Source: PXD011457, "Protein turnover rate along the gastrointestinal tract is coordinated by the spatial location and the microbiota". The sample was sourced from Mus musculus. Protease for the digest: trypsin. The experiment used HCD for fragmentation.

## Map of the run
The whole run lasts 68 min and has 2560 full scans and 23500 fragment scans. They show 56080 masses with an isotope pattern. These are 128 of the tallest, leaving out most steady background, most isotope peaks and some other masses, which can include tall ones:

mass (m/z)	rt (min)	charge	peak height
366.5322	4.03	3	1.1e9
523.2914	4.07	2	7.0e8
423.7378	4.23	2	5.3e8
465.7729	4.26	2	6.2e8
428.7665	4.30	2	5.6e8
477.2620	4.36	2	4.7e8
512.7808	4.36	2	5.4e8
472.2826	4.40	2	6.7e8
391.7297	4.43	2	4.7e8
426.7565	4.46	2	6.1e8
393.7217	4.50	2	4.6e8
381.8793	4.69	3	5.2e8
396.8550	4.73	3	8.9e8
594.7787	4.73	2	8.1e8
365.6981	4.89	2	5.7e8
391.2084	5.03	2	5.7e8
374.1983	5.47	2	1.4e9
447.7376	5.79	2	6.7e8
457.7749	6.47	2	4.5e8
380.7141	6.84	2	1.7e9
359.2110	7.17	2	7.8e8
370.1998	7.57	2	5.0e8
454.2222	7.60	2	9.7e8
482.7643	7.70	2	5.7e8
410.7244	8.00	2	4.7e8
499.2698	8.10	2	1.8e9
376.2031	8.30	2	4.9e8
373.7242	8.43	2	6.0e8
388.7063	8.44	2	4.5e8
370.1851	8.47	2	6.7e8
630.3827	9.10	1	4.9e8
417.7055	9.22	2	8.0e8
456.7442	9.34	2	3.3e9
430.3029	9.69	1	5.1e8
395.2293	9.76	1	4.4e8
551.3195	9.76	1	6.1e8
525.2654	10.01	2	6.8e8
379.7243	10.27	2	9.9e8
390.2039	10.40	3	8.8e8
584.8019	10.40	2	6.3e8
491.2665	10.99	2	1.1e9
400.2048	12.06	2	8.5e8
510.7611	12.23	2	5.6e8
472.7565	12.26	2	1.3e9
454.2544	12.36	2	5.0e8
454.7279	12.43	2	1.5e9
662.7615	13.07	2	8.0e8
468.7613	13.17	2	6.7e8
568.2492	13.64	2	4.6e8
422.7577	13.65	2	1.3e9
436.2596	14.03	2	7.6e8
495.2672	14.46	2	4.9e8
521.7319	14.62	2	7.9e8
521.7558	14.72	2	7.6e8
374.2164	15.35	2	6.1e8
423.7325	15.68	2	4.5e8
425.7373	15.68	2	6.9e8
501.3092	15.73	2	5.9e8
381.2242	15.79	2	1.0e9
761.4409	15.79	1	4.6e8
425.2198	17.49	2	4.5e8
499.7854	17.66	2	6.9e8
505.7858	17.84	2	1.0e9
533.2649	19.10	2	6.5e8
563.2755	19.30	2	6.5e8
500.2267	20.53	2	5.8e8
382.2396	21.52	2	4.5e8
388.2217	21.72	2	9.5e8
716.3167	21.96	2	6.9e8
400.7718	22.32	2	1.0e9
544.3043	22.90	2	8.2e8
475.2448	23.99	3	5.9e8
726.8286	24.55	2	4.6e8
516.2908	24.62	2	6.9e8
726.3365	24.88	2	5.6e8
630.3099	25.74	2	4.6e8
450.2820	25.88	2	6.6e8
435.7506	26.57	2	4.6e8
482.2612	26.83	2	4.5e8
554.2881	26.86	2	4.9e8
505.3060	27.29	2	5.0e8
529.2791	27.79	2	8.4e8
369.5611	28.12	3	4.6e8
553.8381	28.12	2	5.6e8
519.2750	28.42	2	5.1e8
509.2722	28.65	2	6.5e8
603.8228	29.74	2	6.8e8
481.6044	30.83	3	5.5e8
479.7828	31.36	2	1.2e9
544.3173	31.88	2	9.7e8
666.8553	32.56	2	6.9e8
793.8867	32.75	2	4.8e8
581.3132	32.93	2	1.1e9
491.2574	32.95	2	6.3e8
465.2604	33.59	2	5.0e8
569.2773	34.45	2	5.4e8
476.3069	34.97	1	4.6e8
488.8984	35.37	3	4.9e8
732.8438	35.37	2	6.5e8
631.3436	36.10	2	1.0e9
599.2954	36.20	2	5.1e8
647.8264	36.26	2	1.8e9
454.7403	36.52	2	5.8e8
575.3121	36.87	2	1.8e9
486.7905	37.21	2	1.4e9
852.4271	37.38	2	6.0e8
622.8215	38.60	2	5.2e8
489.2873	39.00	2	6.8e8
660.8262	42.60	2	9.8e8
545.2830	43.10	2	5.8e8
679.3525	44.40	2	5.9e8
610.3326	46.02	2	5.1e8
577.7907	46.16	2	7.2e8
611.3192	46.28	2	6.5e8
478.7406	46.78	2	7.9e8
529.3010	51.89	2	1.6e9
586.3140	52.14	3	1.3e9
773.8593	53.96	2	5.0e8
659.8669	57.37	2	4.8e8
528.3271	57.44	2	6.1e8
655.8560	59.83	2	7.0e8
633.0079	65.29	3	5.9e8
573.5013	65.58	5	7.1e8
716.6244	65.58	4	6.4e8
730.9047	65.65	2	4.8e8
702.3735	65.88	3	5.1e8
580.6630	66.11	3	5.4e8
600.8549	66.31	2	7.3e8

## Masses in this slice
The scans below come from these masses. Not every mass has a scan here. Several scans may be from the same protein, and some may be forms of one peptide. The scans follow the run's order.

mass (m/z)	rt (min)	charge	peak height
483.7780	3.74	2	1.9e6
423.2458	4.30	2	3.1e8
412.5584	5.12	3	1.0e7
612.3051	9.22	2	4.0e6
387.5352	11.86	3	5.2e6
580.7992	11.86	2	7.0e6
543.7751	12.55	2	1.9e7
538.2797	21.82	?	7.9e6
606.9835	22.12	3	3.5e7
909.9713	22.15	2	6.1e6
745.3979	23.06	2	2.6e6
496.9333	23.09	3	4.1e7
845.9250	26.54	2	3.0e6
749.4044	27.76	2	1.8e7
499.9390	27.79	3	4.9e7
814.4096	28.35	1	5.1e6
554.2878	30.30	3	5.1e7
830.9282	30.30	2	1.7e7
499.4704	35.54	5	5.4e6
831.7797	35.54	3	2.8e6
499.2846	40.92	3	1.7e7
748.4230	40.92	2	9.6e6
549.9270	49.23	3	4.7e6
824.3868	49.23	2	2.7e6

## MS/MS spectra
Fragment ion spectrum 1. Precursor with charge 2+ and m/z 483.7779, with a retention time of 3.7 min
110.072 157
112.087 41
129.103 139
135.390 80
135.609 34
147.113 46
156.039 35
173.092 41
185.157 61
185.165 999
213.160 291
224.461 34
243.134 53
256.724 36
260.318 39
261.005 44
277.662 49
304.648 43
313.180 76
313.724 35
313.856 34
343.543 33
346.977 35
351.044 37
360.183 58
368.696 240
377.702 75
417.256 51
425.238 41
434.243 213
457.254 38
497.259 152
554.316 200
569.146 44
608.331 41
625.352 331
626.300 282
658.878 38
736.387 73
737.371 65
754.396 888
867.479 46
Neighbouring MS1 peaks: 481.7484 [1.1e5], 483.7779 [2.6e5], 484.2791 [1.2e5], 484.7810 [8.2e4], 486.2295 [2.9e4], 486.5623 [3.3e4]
Putative peptide: VIEAHRNK
How sure: very strong
From: Heat shock 70 kDa protein 4L (Hspa4l, P48722)
Identified fragments: {"a2": 185.165, "y6": 754.396, "y5": 625.352, "b2": 213.160, "y6-H2O²⁺": 368.696, "y7²⁺": 434.243, "y4": 554.316, "imm(H)": 110.072, "y1-H2O": 129.103, "y5²⁺": 313.180, "y6²⁺": 377.702, "y6-H2O": 736.387, "y6-NH3": 737.371, "int(IE)": 243.134, "y3": 417.256, "y4²⁺": 277.662, "y7": 867.479, "y1": 147.113, "imm(R-NH3)": 112.087, "y7-H2O²⁺": 425.238, "y5-NH3": 608.331}

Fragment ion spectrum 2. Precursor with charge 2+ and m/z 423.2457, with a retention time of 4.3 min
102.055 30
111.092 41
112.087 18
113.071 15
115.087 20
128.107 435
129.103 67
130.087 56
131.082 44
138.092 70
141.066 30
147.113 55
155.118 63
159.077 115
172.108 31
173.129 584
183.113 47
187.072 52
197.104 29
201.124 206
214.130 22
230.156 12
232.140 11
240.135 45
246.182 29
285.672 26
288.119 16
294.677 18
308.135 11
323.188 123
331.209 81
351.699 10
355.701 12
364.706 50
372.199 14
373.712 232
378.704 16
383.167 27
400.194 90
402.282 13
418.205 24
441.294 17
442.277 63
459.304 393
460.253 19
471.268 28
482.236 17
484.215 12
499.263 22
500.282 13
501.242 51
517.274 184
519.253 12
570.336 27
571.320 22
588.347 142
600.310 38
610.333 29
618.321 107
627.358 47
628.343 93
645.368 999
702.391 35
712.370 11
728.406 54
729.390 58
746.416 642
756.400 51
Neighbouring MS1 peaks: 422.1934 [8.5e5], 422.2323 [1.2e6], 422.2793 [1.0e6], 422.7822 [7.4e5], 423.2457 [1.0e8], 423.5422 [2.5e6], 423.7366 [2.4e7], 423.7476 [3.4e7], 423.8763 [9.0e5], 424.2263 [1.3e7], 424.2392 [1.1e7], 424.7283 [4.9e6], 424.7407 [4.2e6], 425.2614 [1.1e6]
Putative peptide: VTGEGRVK
How sure: very strong
From: Filamin-A (Flna, Q8BTM8)
Identified fragments: {"y6": 645.368, "y7": 746.416, "a2": 173.129, "y4": 459.304, "y7²⁺": 373.712, "b2": 201.124, "y5": 588.347, "y6²⁺": 323.188, "int(TG)": 159.077, "y6-NH3": 628.343, "int(GEGR)": 400.194, "y1-H2O": 129.103, "y4-NH3": 442.277, "y7-NH3": 729.390, "y1-NH3": 130.087, "y1": 147.113, "y7-H2O": 728.406, "int(GE)": 187.072, "y7-H2O²⁺": 364.706, "y6-H2O": 627.358, "b2-H2O": 183.113, "b3-H2O": 240.135, "int(TG-CO)": 131.082, "b6": 600.310, "imm(E)": 102.055, "int(TG-H2O)": 141.066, "y2": 246.182, "y5-H2O": 570.336, "y5-H2O²⁺": 285.672, "int(GR)": 214.130, "y5-NH3": 571.320, "y5²⁺": 294.677, "imm(R-NH3)": 112.087, "y4-H2O": 441.294, "int(TGE)": 288.119, "y3": 402.282, "y4²⁺": 230.156}

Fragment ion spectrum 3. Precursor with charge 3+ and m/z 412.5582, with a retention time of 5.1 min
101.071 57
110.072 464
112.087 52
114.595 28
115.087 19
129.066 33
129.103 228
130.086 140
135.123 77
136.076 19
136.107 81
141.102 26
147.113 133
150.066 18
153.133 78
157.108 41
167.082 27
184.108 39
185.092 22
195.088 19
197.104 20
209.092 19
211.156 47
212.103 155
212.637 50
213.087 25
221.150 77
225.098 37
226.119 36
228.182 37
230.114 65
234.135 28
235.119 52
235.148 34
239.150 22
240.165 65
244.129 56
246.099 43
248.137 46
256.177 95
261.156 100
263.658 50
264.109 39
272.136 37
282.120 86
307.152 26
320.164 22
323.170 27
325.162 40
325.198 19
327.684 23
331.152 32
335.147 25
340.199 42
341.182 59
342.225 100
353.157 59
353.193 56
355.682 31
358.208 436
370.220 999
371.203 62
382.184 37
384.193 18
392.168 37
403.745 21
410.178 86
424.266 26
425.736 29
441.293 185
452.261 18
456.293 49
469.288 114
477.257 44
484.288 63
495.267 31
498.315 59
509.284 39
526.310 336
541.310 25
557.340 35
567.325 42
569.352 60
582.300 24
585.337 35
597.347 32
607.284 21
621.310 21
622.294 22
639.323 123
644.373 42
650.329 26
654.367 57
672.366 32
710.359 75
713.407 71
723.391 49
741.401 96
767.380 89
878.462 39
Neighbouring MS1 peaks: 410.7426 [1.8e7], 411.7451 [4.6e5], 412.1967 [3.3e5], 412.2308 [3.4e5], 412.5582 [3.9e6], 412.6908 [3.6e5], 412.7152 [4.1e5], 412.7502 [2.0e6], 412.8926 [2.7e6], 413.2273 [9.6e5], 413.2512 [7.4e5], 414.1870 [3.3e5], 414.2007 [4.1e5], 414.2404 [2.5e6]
Putative peptide: RVNVGAGSHPNK
How sure: very strong
From: Filamin-A (Flna, Q8BTM8)
Identified fragments: {"b3": 370.220, "imm(H)": 110.072, "y3": 358.208, "b5": 526.310, "y1-H2O": 129.103, "a4": 441.293, "int(PN)": 212.103, "y1-NH3": 130.086, "y1": 147.113, "y6": 639.323, "b4": 469.288, "a3": 342.225, "y2": 261.156, "b8": 741.401, "b2": 256.177, "y8": 767.380, "int(GSH)": 282.120, "y7": 710.359, "a8": 713.407, "b8²⁺": 371.203, "a6": 569.352, "int(AGSH)": 353.157, "y3-NH3": 341.182, "a5": 498.315, "int(GA-CO)": 101.071, "b7": 654.367, "b3-NH3": 353.193, "y2-NH3": 244.129, "imm(R-NH3)": 112.087, "int(HP)": 235.119, "b5²⁺": 263.658, "b8-H2O": 723.391, "y4²⁺": 248.137, "y4-H2O": 477.257, "y3-H2O": 340.199, "int(GSH-H2O)": 264.109, "int(PN-CO)": 184.108, "b5-NH3": 509.284, "b9": 878.462, "int(SH)": 225.098, "a2": 228.182, "b4²⁺": 235.148, "int(GA)": 129.066, "b6": 597.347, "y4": 495.267, "y7²⁺": 355.682, "y5": 582.300, "b2-NH3": 239.150, "y6-NH3": 622.294, "y6²⁺": 320.164, "y6-H2O": 621.310, "int(SH-CO)": 197.104, "b4-NH3": 452.261, "y8²⁺": 384.193}

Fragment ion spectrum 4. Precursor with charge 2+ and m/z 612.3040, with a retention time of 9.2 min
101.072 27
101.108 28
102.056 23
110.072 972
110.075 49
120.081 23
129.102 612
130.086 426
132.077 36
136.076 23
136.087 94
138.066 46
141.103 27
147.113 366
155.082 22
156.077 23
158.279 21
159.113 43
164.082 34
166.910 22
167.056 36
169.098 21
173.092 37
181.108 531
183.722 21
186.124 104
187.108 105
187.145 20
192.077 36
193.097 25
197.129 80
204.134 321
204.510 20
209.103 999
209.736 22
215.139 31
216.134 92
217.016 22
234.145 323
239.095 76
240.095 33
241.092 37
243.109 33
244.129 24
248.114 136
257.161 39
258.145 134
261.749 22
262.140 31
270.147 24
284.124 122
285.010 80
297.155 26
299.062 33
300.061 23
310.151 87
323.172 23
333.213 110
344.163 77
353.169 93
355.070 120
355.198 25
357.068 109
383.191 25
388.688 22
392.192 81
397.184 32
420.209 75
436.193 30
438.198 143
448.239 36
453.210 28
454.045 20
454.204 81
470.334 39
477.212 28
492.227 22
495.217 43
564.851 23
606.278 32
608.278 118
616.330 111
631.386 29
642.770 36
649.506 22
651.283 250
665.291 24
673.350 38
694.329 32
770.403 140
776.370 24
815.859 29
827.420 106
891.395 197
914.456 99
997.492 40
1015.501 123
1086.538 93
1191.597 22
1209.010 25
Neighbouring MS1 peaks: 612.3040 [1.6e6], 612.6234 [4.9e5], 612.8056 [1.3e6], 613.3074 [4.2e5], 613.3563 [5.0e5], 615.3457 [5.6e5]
Putative peptide: HATSGPGPADVSK
How sure: very strong
From: Filamin-A (Flna, Q8BTM8)
Identified fragments: {"b2": 209.103, "imm(H)": 110.072, "y1-H2O": 129.102, "a2": 181.108, "y1-NH3": 130.086, "y1": 147.113, "y2": 234.145, "b10": 891.395, "int(PGPAD)": 438.198, "y8": 770.403, "y11": 1015.501, "int(PAD)": 284.124, "b7": 608.278, "y6": 616.330, "y3": 333.213, "y9": 827.420, "int(VS)": 187.108, "y10": 914.456, "y12": 1086.538, "b8²⁺": 353.169, "y2-H2O": 216.134, "b3": 310.151, "b5": 454.204, "b8-H2O²⁺": 344.163, "int(VS-CO)": 159.113, "y11-H2O": 997.492, "y7": 673.350, "int(AT)": 173.092, "y4": 448.239, "b4": 397.184, "b5-H2O": 436.193, "imm(K)": 101.108, "int(PA-CO)": 141.103, "int(PADV)": 383.191, "b9": 776.370, "int(PGPA)": 323.172, "b9²⁺": 388.688, "int(GP)": 155.082, "int(PA)": 169.098}

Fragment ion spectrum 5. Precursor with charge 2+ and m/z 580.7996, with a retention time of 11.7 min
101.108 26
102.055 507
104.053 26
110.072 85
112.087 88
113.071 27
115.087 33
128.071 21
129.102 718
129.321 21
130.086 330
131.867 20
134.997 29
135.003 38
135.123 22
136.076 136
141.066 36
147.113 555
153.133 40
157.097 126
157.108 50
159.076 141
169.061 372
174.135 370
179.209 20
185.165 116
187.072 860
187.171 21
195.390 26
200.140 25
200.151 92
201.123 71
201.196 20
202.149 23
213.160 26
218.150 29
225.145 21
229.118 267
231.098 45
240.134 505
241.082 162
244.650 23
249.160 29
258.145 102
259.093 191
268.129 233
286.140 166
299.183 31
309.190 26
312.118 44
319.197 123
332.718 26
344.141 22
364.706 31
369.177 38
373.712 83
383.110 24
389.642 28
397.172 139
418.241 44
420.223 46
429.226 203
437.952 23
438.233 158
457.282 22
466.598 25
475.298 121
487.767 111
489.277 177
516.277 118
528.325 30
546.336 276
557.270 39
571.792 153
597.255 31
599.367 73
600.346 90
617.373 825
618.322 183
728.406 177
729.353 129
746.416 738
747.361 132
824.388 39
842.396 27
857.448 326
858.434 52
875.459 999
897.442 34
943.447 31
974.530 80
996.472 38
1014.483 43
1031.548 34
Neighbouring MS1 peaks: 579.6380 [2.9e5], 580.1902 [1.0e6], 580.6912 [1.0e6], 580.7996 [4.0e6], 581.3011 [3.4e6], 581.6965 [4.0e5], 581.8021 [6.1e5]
Putative peptide: EGVEEAARTAK
How sure: very strong
From: Mitochondrial import inner membrane translocase subunit TIM44 (Timm44, O35857)
Identified fragments: {"y8": 875.459, "b2": 187.072, "y6": 617.373, "y7": 746.416, "y1-H2O": 129.102, "y1": 147.113, "a1": 102.055, "b2-H2O": 169.061, "y1-NH3": 130.086, "y8-H2O": 857.448, "y5": 546.336, "int(VE)": 229.118, "b3-H2O": 268.129, "y8-H2O²⁺": 429.226, "int(EE)": 259.093, "y7-H2O": 728.406, "b3": 286.140, "int(EE-H2O)": 241.082, "y8²⁺": 438.233, "p-H2O²⁺": 571.792, "a2": 159.076, "b4-H2O": 397.172, "int(GV)": 157.097, "y3": 319.197, "y4": 475.298, "y10²⁺": 516.277, "y9²⁺": 487.767, "a3": 258.145, "y6-NH3": 600.346, "imm(R-NH3)": 112.087, "y7²⁺": 373.712, "y9": 974.530, "y6-H2O": 599.367, "y2-NH3": 201.123, "y8-NH3": 858.434, "int(EE-CO)": 231.098, "b10": 1014.483, "b8-H2O": 824.388, "b10-H2O": 996.472, "y10": 1031.548, "int(AAR)": 299.183, "y7-H2O²⁺": 364.706, "b6-H2O": 597.255, "b9": 943.447, "y5-H2O": 528.325, "y2": 218.150, "b8": 842.396, "y6²⁺": 309.190, "imm(K)": 101.108, "y2-H2O": 200.140}

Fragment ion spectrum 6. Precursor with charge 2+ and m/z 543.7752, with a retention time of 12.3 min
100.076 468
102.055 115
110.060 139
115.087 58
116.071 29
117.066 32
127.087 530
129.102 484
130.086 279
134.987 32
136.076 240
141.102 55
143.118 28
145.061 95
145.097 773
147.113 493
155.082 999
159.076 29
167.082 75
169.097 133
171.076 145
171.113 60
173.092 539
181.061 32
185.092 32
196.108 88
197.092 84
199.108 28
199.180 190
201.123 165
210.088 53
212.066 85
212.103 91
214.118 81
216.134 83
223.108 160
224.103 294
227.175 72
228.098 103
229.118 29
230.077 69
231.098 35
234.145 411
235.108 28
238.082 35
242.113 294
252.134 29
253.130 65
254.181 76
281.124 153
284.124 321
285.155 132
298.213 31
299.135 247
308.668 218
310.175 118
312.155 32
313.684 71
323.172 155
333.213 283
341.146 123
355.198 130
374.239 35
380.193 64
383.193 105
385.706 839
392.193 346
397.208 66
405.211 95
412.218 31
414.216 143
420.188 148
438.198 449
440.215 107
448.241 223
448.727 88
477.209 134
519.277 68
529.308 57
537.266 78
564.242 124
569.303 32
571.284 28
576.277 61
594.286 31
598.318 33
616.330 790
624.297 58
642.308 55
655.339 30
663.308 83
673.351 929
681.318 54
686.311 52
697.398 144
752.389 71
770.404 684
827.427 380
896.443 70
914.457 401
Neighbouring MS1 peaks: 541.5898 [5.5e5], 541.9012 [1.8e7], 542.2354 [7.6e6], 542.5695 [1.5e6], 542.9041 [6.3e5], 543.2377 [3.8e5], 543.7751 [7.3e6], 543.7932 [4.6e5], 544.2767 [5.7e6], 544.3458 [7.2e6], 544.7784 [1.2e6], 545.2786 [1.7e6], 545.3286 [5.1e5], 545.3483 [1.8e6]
Relative to scan 4, this peptide measures about 137.06 Da lighter. Recurring here: scan 4's y2, y3, y4, y6, y7, y8, y9 and y10. Moved by the same mass: that scan's b3 to 173.092 (b2 here).
Putative peptide: ATSGPGPADVSK
How sure: very strong
From: Filamin-A (Flna, Q8BTM8)
Identified fragments: {"b2-H2O": 155.082, "y7": 673.351, "y8²⁺": 385.706, "y6": 616.330, "a2": 145.097, "y8": 770.404, "b2": 173.092, "y1": 147.113, "y1-H2O": 129.102, "int(PGPAD)": 438.198, "y2": 234.145, "y10": 914.457, "y9": 827.427, "int(PAD)": 284.124, "b3-H2O": 242.113, "y3": 333.213, "y1-NH3": 130.086, "b4-H2O": 299.135, "y4": 448.241, "y6²⁺": 308.668, "int(PGPA)": 323.172, "y9²⁺": 414.216, "int(PA)": 169.097, "int(GPAD)": 341.146, "int(PADV)": 383.193, "int(SG)": 145.061, "y9-H2O²⁺": 405.211, "int(GPG)": 212.103, "y10-H2O²⁺": 448.727, "y2-H2O": 216.134, "int(PGPADV)": 537.266, "y8-H2O": 752.389, "y10-H2O": 896.443, "y5": 519.277, "int(PA-CO)": 141.102, "y6-H2O": 598.318, "int(SG-CO)": 117.066, "y7-H2O": 655.339, "int(PGP)": 252.134}

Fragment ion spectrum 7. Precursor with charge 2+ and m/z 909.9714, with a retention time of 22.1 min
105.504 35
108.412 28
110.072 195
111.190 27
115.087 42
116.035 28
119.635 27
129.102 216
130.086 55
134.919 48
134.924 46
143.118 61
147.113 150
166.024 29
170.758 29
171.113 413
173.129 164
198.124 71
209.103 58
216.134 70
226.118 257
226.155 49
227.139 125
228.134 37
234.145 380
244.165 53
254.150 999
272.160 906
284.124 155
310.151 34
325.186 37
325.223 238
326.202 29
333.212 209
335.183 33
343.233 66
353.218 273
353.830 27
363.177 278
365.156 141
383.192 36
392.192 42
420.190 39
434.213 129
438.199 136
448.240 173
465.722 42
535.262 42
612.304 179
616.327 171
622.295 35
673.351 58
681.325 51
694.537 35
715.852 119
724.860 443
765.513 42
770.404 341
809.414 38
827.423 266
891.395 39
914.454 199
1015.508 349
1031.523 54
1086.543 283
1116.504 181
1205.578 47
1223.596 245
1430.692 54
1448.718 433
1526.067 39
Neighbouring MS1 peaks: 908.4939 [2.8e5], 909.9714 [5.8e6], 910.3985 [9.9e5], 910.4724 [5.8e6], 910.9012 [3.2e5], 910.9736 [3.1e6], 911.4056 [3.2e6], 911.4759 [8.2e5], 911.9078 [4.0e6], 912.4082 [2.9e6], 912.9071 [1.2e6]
Relative to scan 4, this peptide measures about 595.33 Da heavier. The peaks in common include that scan's y4, y6, y7, y8, y9, y10, y11 and y12.
Putative peptide: VATVPQHATSGPGPADVSK
How sure: very strong
From: Filamin-A (Flna, Q8BTM8)
Identified fragments: {"b3-H2O": 254.150, "b3": 272.160, "y15²⁺": 724.860, "y15": 1448.718, "b2": 171.113, "y2": 234.145, "y11": 1015.508, "y8": 770.404, "y12": 1086.543, "int(PQH)": 363.177, "b4-H2O": 353.218, "y9": 827.423, "int(PQ)": 226.118, "y13": 1223.596, "y1-H2O": 129.102, "y3": 333.212, "y10": 914.454, "imm(H)": 110.072, "y13²⁺": 612.304, "y4": 448.240, "y6": 616.327, "int(PAD)": 284.124, "y1": 147.113, "int(PGPAD)": 438.199, "int(PQHA)": 434.213, "y15-H2O²⁺": 715.852, "int(PQ-CO)": 198.124, "y2-H2O": 216.134, "a2": 143.118, "y7": 673.351, "int(HA)": 209.103, "y1-NH3": 130.086, "y15-H2O": 1430.692, "b11-H2O": 1031.523, "a3": 244.165, "y13-H2O": 1205.578, "y12-NH3²⁺": 535.262, "y9-H2O": 809.414, "int(VPQ)": 325.186, "int(PADV)": 383.192, "int(PQHATS)": 622.295, "int(HAT)": 310.151}

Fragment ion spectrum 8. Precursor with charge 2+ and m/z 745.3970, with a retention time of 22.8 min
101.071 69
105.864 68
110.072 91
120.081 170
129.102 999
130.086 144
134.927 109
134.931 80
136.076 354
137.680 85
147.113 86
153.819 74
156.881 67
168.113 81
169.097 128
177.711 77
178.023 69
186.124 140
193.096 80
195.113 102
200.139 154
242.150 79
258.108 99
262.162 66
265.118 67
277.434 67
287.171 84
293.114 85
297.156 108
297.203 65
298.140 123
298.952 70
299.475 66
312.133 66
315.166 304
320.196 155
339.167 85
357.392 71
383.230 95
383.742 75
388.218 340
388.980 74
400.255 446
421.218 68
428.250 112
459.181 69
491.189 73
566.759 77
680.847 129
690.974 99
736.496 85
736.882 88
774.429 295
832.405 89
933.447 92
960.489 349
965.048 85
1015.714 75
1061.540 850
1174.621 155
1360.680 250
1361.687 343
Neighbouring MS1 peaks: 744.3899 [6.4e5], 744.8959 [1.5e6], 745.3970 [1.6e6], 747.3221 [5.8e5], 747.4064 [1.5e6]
Putative peptide: KGEITGEVRMPSGK isolated at M+1
How sure: moderate
Close rivals: KGELTGEVRMPSGK isolated at M+1 - very weak
The sequence fits with Ile and with Leu.
From: Filamin-A (Flna, Q8BTM8) (or a close relative)
Identified fragments (best match): {"y1-H2O": 129.102, "y10": 1061.540, "a4": 400.255, "y9": 960.489, "y13 isotope": 1361.687, "y4": 388.218, "b3": 315.166, "y7": 774.429, "y13": 1360.680, "y11": 1174.621, "y1-NH3": 130.086, "b2": 186.124, "y13²⁺": 680.847, "b2-NH3": 169.097, "b3-NH3": 298.140, "b4": 428.250, "b3-H2O": 297.156, "y1": 147.113, "a3": 287.171, "b2-H2O": 168.113}

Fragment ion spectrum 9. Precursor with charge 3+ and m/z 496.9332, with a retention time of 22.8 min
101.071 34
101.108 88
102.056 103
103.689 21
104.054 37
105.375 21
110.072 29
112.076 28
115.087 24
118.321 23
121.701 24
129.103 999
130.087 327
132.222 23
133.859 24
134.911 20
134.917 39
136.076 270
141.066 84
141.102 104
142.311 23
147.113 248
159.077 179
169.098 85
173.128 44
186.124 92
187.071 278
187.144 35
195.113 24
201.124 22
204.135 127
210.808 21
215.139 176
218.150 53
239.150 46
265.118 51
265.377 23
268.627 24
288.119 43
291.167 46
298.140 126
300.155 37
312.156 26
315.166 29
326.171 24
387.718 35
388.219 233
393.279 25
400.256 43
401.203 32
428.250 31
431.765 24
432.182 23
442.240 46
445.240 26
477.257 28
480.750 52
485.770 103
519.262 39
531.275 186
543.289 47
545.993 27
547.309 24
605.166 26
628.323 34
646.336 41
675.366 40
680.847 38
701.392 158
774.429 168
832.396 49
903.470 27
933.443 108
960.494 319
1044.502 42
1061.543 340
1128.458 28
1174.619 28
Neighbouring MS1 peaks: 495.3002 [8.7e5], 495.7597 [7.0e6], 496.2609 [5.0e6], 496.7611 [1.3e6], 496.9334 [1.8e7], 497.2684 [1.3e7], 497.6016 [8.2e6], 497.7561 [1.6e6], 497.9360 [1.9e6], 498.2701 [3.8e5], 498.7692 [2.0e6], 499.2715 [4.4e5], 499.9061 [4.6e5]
Putative peptide: KGEITGEVRMPSGK
How sure: weak
Close rivals: KGELTGEVRMPSGK - weak
The sequence fits with Ile and with Leu.
From: Filamin-A (Flna, Q8BTM8) (or a close relative)
Identified fragments (best match): {"y1-H2O": 129.103, "y10": 1061.543, "y1-NH3": 130.087, "y9": 960.494, "int(GE)": 187.071, "y1": 147.113, "y4": 388.219, "y10²⁺": 531.275, "int(TG)": 159.077, "int(IT)": 215.139, "y7": 774.429, "y2": 204.135, "b3-NH3": 298.140, "b9²⁺": 485.770, "imm(E)": 102.056, "b2": 186.124, "a1": 101.108, "b2-NH3": 169.098, "int(TG-H2O)": 141.066, "y9²⁺": 480.750, "y3": 291.167, "int(GEVR)": 442.240, "int(TGE)": 288.119, "a4": 400.256, "y6": 675.366, "y5": 519.262, "y13²⁺": 680.847, "int(GEI)": 300.155, "imm(M)": 104.054, "y7²⁺": 387.718, "int(IT-CO)": 187.144, "int(GEIT)": 401.203, "b4": 428.250, "b3": 315.166, "y11": 1174.619, "b9-NH3²⁺": 477.257, "y8": 903.470}

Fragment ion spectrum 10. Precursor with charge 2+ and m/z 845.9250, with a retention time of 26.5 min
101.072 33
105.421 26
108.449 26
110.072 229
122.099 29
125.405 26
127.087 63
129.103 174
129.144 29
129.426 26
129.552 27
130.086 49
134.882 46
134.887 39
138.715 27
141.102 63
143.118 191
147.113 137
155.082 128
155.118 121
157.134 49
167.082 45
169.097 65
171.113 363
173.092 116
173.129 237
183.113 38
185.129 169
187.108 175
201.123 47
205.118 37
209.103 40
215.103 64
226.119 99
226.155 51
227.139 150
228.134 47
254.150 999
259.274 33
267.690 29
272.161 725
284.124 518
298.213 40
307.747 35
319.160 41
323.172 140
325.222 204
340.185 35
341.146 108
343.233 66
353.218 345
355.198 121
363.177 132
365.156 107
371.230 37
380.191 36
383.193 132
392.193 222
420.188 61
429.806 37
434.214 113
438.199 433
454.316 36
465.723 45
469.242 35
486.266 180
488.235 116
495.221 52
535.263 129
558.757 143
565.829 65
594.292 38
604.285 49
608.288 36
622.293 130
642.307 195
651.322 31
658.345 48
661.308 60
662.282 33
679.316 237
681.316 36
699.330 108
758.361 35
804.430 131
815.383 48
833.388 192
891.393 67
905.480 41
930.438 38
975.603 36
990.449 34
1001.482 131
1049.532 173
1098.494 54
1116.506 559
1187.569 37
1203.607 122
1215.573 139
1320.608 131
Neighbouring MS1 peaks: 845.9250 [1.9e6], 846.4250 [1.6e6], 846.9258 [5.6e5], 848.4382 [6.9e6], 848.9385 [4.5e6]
Relative to scan 7, this peptide measures about 128.09 Da lighter. Shared peaks include scan 7's b2 and b3. Shifted by that mass: that scan's y3 to 205.118 (y2 here), y6 to 488.235 (y5 here), y8 to 642.307 (y7 here), y9 to 699.330 (y8 here), y15 to 1320.608 (y14 here).
Putative peptide: VATVPQHATSGPGPADVS
How sure: very strong
From: Filamin-A (Flna, Q8BTM8)
Identified fragments: {"b3-H2O": 254.150, "b3": 272.161, "int(PAD)": 284.124, "int(PGPAD)": 438.199, "b2": 171.113, "b4-H2O": 353.218, "imm(H)": 110.072, "y7": 642.307, "a2": 143.118, "y2-H2O": 187.108, "b11": 1049.532, "int(PGPA)": 323.172, "int(PQH)": 363.177, "int(PADV)": 383.193, "b8": 804.430, "y14": 1320.608, "int(PQHATS)": 622.293, "int(PQHAT)": 535.263, "b13": 1203.607, "y5": 488.235, "int(PQHA)": 434.214, "int(GPAD)": 341.146, "y8": 699.330, "int(GPA)": 226.119, "a4": 343.233, "b9": 905.480, "b4": 371.230, "y2": 205.118, "y8-H2O": 681.316, "imm(Q)": 101.072}

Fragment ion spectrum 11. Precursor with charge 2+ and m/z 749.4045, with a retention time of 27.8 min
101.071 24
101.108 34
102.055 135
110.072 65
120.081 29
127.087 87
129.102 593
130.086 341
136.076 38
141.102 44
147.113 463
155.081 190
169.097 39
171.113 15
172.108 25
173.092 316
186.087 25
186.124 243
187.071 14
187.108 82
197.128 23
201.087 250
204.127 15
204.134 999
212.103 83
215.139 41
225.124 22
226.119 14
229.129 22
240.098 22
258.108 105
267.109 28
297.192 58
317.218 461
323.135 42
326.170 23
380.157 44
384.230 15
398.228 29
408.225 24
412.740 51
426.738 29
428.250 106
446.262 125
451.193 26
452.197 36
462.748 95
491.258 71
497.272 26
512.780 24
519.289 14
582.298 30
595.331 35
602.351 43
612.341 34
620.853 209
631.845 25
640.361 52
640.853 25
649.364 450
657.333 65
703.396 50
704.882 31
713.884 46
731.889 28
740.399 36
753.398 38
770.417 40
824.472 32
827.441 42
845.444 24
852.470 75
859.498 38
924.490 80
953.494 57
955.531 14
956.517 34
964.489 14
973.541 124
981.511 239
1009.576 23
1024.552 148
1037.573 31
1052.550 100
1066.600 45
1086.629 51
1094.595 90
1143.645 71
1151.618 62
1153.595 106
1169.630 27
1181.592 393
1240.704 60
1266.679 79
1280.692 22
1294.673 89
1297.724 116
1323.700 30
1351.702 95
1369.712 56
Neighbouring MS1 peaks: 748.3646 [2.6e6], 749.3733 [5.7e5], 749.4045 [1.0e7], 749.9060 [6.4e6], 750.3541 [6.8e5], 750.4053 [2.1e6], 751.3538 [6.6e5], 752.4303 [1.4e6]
Putative peptide: AEGPGLNRTGVELGK
How sure: very strong
From: Filamin-A (Flna, Q8BTM8)
Identified fragments: {"y2": 204.134, "y1-H2O": 129.102, "y1": 147.113, "y3": 317.218, "y13²⁺": 649.364, "b12": 1181.592, "y1-NH3": 130.086, "a2": 173.092, "b2": 201.087, "y2-H2O": 186.124, "y12²⁺": 620.853, "int(GP)": 155.081, "a11": 1024.552, "imm(E)": 102.055, "y4": 446.262, "y9": 973.541, "y13": 1297.724, "a12": 1153.595, "y4-H2O": 428.250, "b3": 258.108, "b11": 1052.550, "b14": 1351.702, "b13": 1294.673, "int(GP-CO)": 127.087, "int(GPG)": 212.103, "y2-NH3": 187.108, "a13": 1266.679, "y11": 1143.645, "y12": 1240.704, "y13-H2O²⁺": 640.361, "y10": 1086.629, "y7": 703.396, "y14²⁺": 713.884, "y6": 602.351, "y8": 859.498, "p-H2O²⁺": 740.399, "imm(K)": 101.108, "y9-NH3": 956.517, "y12-NH3²⁺": 612.341, "y14-H2O²⁺": 704.882, "a14": 1323.700, "b12-H2O²⁺": 582.298, "y13-NH3²⁺": 640.853, "b3-H2O": 240.098, "y13-NH3": 1280.692, "int(GL)": 171.113, "y9-H2O": 955.531, "int(EG)": 187.071}

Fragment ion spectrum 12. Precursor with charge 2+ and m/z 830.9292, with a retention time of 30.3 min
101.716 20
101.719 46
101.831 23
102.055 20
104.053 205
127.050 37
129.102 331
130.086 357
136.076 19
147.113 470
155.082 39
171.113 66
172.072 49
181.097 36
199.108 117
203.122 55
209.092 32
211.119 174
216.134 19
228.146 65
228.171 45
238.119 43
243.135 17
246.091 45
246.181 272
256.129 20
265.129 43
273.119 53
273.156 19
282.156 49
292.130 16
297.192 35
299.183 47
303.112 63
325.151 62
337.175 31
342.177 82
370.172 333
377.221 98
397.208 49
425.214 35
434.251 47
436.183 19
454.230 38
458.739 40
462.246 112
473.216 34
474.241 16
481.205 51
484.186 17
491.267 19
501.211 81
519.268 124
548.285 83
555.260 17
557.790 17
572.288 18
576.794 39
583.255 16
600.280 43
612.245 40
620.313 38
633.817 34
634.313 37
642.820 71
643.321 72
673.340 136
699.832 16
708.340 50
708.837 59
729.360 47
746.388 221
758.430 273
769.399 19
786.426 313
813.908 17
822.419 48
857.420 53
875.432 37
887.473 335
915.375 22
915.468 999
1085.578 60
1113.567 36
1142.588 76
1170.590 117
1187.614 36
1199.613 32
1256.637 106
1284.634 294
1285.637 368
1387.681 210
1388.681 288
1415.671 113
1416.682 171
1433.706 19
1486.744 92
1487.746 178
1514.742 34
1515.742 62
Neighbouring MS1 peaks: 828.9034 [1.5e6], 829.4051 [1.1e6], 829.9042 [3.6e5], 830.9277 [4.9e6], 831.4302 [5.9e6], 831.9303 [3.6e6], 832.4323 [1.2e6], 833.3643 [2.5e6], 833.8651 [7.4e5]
Putative peptide: ARAYGPGIEPTGNMVK
How sure: very strong
From: Filamin-A (Flna, Q8BTM8)
Identified fragments: {"b9": 915.468, "y1": 147.113, "b13 isotope": 1285.637, "y1-NH3": 130.086, "a9": 887.473, "int(PTGN)": 370.172, "y1-H2O": 129.102, "b8": 786.426, "b13": 1284.634, "a14 isotope": 1388.681, "a8": 758.430, "y2": 246.181, "y7": 746.388, "a14": 1387.681, "imm(M)": 104.053, "b2-NH3": 211.119, "y14-NH3": 1416.682, "b7": 673.340, "b5": 519.268, "int(PT)": 199.108, "b12": 1170.590, "b14": 1415.671, "b4": 462.246, "a13": 1256.637, "y3": 377.221, "a15": 1486.744, "y5": 548.285, "int(PTGNM)": 501.211, "y11": 1142.588, "b13²⁺ isotope": 643.321, "b13²⁺": 642.820, "int(GI)": 171.113, "b2": 228.146, "int(GNM)": 303.112, "b15 isotope": 1515.742, "a11": 1085.578, "b14²⁺ isotope": 708.837, "int(TGN)": 273.119, "y8-H2O": 857.420, "b14²⁺": 708.340, "b3-NH3": 282.156, "int(GN)": 172.072, "int(PGIE)": 397.208, "p-NH3²⁺": 822.419, "b3": 299.183, "a4": 434.251, "y7-NH3": 729.360, "int(NM)": 246.091, "y2-H2O": 228.171, "int(PTG-H2O)": 238.119, "int(PTGNMV)": 600.280, "b12-H2O²⁺": 576.794, "int(GP)": 155.082, "b13-NH3²⁺": 634.313, "y8": 875.432, "int(PT-H2O)": 181.097, "b11": 1113.567, "b15": 1514.742, "b13-H2O²⁺": 633.817, "y12": 1199.613, "int(PTG)": 256.129, "imm(E)": 102.055, "imm(Y)": 136.076, "y4": 491.267, "b8-NH3": 769.399, "y14": 1433.706, "int(IE)": 243.135, "int(AYG)": 292.130, "b14-NH3²⁺": 699.832, "y4-NH3": 474.241}

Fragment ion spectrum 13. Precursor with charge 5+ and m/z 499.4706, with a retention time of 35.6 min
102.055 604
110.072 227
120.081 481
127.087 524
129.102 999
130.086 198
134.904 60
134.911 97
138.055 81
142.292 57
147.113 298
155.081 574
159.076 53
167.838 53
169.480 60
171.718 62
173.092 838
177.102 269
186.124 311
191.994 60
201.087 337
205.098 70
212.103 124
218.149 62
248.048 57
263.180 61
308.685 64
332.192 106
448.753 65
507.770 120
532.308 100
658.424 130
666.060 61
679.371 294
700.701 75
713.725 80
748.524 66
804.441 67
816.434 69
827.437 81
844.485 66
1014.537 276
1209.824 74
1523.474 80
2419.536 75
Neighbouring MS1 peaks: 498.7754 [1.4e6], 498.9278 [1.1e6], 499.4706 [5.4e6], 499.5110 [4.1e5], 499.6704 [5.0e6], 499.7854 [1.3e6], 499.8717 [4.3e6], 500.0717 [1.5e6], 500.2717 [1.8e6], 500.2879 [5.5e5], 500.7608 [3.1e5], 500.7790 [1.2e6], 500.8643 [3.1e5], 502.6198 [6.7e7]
Putative peptide: AEGPGLNRTGVELGKPTHFTVNAK
How sure: strong
From: Filamin-A (Flna, Q8BTM8)
Identified fragments: {"y1-H2O": 129.102, "a2": 173.092, "imm(E)": 102.055, "int(GP)": 155.081, "int(GP-CO)": 127.087, "imm(F)": 120.081, "b2": 201.087, "int(GK)": 186.124, "y1": 147.113, "y6": 679.371, "y9": 1014.537, "imm(H)": 110.072, "y1-NH3": 130.086, "int(GPG)": 212.103, "y9²⁺": 507.770, "y3": 332.192, "y5": 532.308, "y20³⁺": 713.725, "y7": 816.434, "y2": 218.149, "int(TG)": 159.076}

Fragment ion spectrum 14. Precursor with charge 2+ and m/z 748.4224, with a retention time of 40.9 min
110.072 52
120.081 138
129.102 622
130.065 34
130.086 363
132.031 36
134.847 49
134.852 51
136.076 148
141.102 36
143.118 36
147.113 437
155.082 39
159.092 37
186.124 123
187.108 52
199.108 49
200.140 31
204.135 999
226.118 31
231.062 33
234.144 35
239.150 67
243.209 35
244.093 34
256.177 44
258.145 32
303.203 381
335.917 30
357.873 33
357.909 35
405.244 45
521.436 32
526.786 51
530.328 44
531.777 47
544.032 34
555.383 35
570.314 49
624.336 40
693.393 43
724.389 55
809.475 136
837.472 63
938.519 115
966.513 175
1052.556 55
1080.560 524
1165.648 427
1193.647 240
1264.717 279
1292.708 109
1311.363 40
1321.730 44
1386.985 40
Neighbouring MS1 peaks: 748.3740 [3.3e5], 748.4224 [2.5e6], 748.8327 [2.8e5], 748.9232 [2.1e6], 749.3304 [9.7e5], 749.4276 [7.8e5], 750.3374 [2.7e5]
Putative peptide: VRAWGPGLEGGIVGK
How sure: very strong
From: Filamin-A (Flna, Q8BTM8)
Identified fragments: {"y2": 204.135, "y1-H2O": 129.102, "b11": 1080.560, "y1": 147.113, "a12": 1165.648, "y3": 303.203, "y1-NH3": 130.086, "a13": 1264.717, "b12": 1193.647, "b9": 966.513, "a8": 809.475, "y2-H2O": 186.124, "a9": 938.519, "b13": 1292.708, "b2-NH3": 239.150, "b8": 837.472, "a11": 1052.556, "b7": 724.389, "y2-NH3": 187.108, "b5": 570.314, "b11-H2O²⁺": 531.777, "b2": 256.177, "y6": 530.328, "int(GP)": 155.082, "imm(W)": 159.092, "int(EGG)": 244.093}

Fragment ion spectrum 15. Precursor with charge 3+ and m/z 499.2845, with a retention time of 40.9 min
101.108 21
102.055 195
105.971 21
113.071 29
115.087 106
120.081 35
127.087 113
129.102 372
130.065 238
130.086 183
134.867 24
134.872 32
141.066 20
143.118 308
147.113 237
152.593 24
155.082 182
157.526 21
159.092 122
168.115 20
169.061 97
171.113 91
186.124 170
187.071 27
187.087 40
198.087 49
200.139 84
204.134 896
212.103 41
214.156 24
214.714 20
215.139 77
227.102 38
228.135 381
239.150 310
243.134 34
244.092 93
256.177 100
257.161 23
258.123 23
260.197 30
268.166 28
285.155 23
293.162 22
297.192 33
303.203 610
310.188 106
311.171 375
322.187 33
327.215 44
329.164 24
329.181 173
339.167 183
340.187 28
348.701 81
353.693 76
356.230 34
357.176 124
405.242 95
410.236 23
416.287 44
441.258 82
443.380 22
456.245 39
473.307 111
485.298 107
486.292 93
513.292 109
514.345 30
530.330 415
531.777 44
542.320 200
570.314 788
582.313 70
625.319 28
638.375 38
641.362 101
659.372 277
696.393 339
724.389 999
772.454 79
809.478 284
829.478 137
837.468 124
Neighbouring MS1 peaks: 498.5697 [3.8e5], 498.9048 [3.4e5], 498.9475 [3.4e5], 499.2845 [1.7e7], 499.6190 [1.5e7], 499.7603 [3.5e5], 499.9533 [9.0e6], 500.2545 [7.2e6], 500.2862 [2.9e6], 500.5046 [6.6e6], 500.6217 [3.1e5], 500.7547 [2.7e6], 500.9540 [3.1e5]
Same neutral mass as scan 14, in a different charge state and at about the same time. The peaks in common include that scan's b2, b5, b7, b8, y1, y2, y3 and y6.
Putative peptide: VRAWGPGLEGGIVGK
How sure: very strong
From: Filamin-A (Flna, Q8BTM8)
Identified fragments: {"b7": 724.389, "y2": 204.134, "b5": 570.314, "y3": 303.203, "y6": 530.330, "int(GGI)": 228.135, "y1-H2O": 129.102, "a7": 696.393, "b2-NH3": 239.150, "int(GL-CO)": 143.118, "a8": 809.478, "y7": 659.372, "y1": 147.113, "a5": 542.320, "imm(E)": 102.055, "y1-NH3": 130.086, "int(GP)": 155.082, "y2-H2O": 186.124, "y9": 829.478, "b8": 837.468, "int(GLEG)": 357.176, "imm(W)": 159.092, "int(GP-CO)": 127.087, "y5": 473.307, "b4": 513.292, "a4": 485.298, "b3-NH3": 310.188, "y7-H2O": 641.362, "b2": 256.177, "int(EG-H2O)": 169.061, "int(EGG)": 244.092, "int(GL)": 171.113, "y8": 772.454, "int(LE-CO)": 215.139, "b7-H2O²⁺": 353.693, "b11-H2O²⁺": 531.777, "y4": 416.287, "b3": 327.215, "int(GPG)": 212.103, "b2-NH3²⁺": 120.081, "int(LE)": 243.134, "int(PGL)": 268.166, "int(EG)": 187.071, "int(AW)": 258.123, "b8-H2O²⁺": 410.236, "imm(K)": 101.108}

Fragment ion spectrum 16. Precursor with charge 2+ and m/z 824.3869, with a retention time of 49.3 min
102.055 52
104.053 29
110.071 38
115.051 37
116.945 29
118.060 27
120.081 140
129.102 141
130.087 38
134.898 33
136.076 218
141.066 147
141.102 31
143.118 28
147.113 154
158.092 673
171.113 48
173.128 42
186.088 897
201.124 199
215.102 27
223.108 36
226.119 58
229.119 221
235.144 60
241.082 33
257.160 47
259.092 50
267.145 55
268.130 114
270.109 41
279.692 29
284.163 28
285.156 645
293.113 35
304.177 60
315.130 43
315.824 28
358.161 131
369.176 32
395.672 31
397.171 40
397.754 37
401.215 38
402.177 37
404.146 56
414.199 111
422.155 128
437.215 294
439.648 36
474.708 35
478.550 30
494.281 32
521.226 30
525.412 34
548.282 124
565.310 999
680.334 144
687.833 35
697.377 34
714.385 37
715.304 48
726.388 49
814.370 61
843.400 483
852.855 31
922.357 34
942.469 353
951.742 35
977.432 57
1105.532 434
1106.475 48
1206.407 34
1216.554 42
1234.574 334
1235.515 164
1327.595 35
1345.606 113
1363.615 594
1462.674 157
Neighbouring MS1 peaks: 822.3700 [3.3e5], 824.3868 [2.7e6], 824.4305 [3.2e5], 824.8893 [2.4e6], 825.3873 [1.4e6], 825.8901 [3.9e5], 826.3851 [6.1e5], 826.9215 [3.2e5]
Putative peptide: NAVEEYVYDFRDK
How sure: very strong
From: Heat shock 70 kDa protein 4L (Hspa4l, P48722)
Identified fragments: {"y4": 565.310, "b2": 186.088, "a2": 158.092, "b3": 285.156, "y10": 1363.615, "y6": 843.400, "y8": 1105.532, "y7": 942.469, "y9": 1234.574, "int(VE)": 229.119, "imm(Y)": 136.076, "int(VE-CO)": 201.124, "y11": 1462.674, "y1": 147.113, "y5": 680.334, "y1-H2O": 129.102, "imm(F)": 120.081, "int(VEE)": 358.161, "int(EEY)": 422.155, "y4-NH3": 548.282, "b3-NH3": 268.130, "y10-H2O": 1345.606, "b4": 414.199, "int(FR)": 304.177, "int(EEY-H2O)": 404.146, "b3-H2O": 267.145, "imm(E)": 102.055, "int(EE)": 259.092, "int(AV)": 171.113, "a3": 257.160, "y9-H2O": 1216.554, "b4-NH3": 397.171, "y1-NH3": 130.087, "y3-NH3": 401.215, "int(EY)": 293.113, "int(EE-H2O)": 241.082, "int(VEEY)": 521.226, "int(AV-CO)": 143.118}

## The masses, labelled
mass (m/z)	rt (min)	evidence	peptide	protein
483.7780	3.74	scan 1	VIEAHRNK	Hspa4l
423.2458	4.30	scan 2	VTGEGRVK	Flna
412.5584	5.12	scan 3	RVNVGAGSHPNK	Flna
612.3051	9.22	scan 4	HATSGPGPADVSK	Flna
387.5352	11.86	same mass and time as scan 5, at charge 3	EGVEEAARTAK	Timm44
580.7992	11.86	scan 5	EGVEEAARTAK	Timm44
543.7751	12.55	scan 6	ATSGPGPADVSK	Flna
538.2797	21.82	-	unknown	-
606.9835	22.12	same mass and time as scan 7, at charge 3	VATVPQHATSGPGPADVSK	Flna
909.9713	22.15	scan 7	VATVPQHATSGPGPADVSK	Flna
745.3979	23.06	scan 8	KGEITGEVRMPSGK isolated at M+1 (I or L uncertain)	Flna (or a close relative)
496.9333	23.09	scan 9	KGEITGEVRMPSGK (I or L uncertain)	Flna (or a close relative)
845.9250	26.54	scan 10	VATVPQHATSGPGPADVS	Flna
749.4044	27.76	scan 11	AEGPGLNRTGVELGK	Flna
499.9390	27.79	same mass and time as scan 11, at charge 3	AEGPGLNRTGVELGK	Flna
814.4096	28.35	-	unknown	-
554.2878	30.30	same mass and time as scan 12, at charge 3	ARAYGPGIEPTGNMVK	Flna
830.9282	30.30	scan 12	ARAYGPGIEPTGNMVK	Flna
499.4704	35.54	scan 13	AEGPGLNRTGVELGKPTHFTVNAK	Flna
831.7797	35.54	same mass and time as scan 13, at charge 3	AEGPGLNRTGVELGKPTHFTVNAK	Flna
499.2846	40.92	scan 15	VRAWGPGLEGGIVGK	Flna
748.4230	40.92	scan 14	VRAWGPGLEGGIVGK	Flna
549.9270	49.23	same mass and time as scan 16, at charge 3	NAVEEYVYDFRDK	Hspa4l
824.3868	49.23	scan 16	NAVEEYVYDFRDK	Hspa4l

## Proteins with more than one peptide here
- Scans 1 and 16: 2 peptides of Heat shock 70 kDa protein 4L (Hspa4l, P48722). These scans cover residues 622-634 and 715-722 of its 838 residues.
- Scans 2, 3, 4, 6, 7, 8, 9, 10, 11, 12, 13, 14 and 15: 11 peptides of Filamin-A (Flna, Q8BTM8). These scans cover residues 284-299, 579-593, 760-771, 877-900, 1801-1814, 2134-2141 and 2541-2559 of its 2647 residues. 1 of the peptides could also come from a close relative.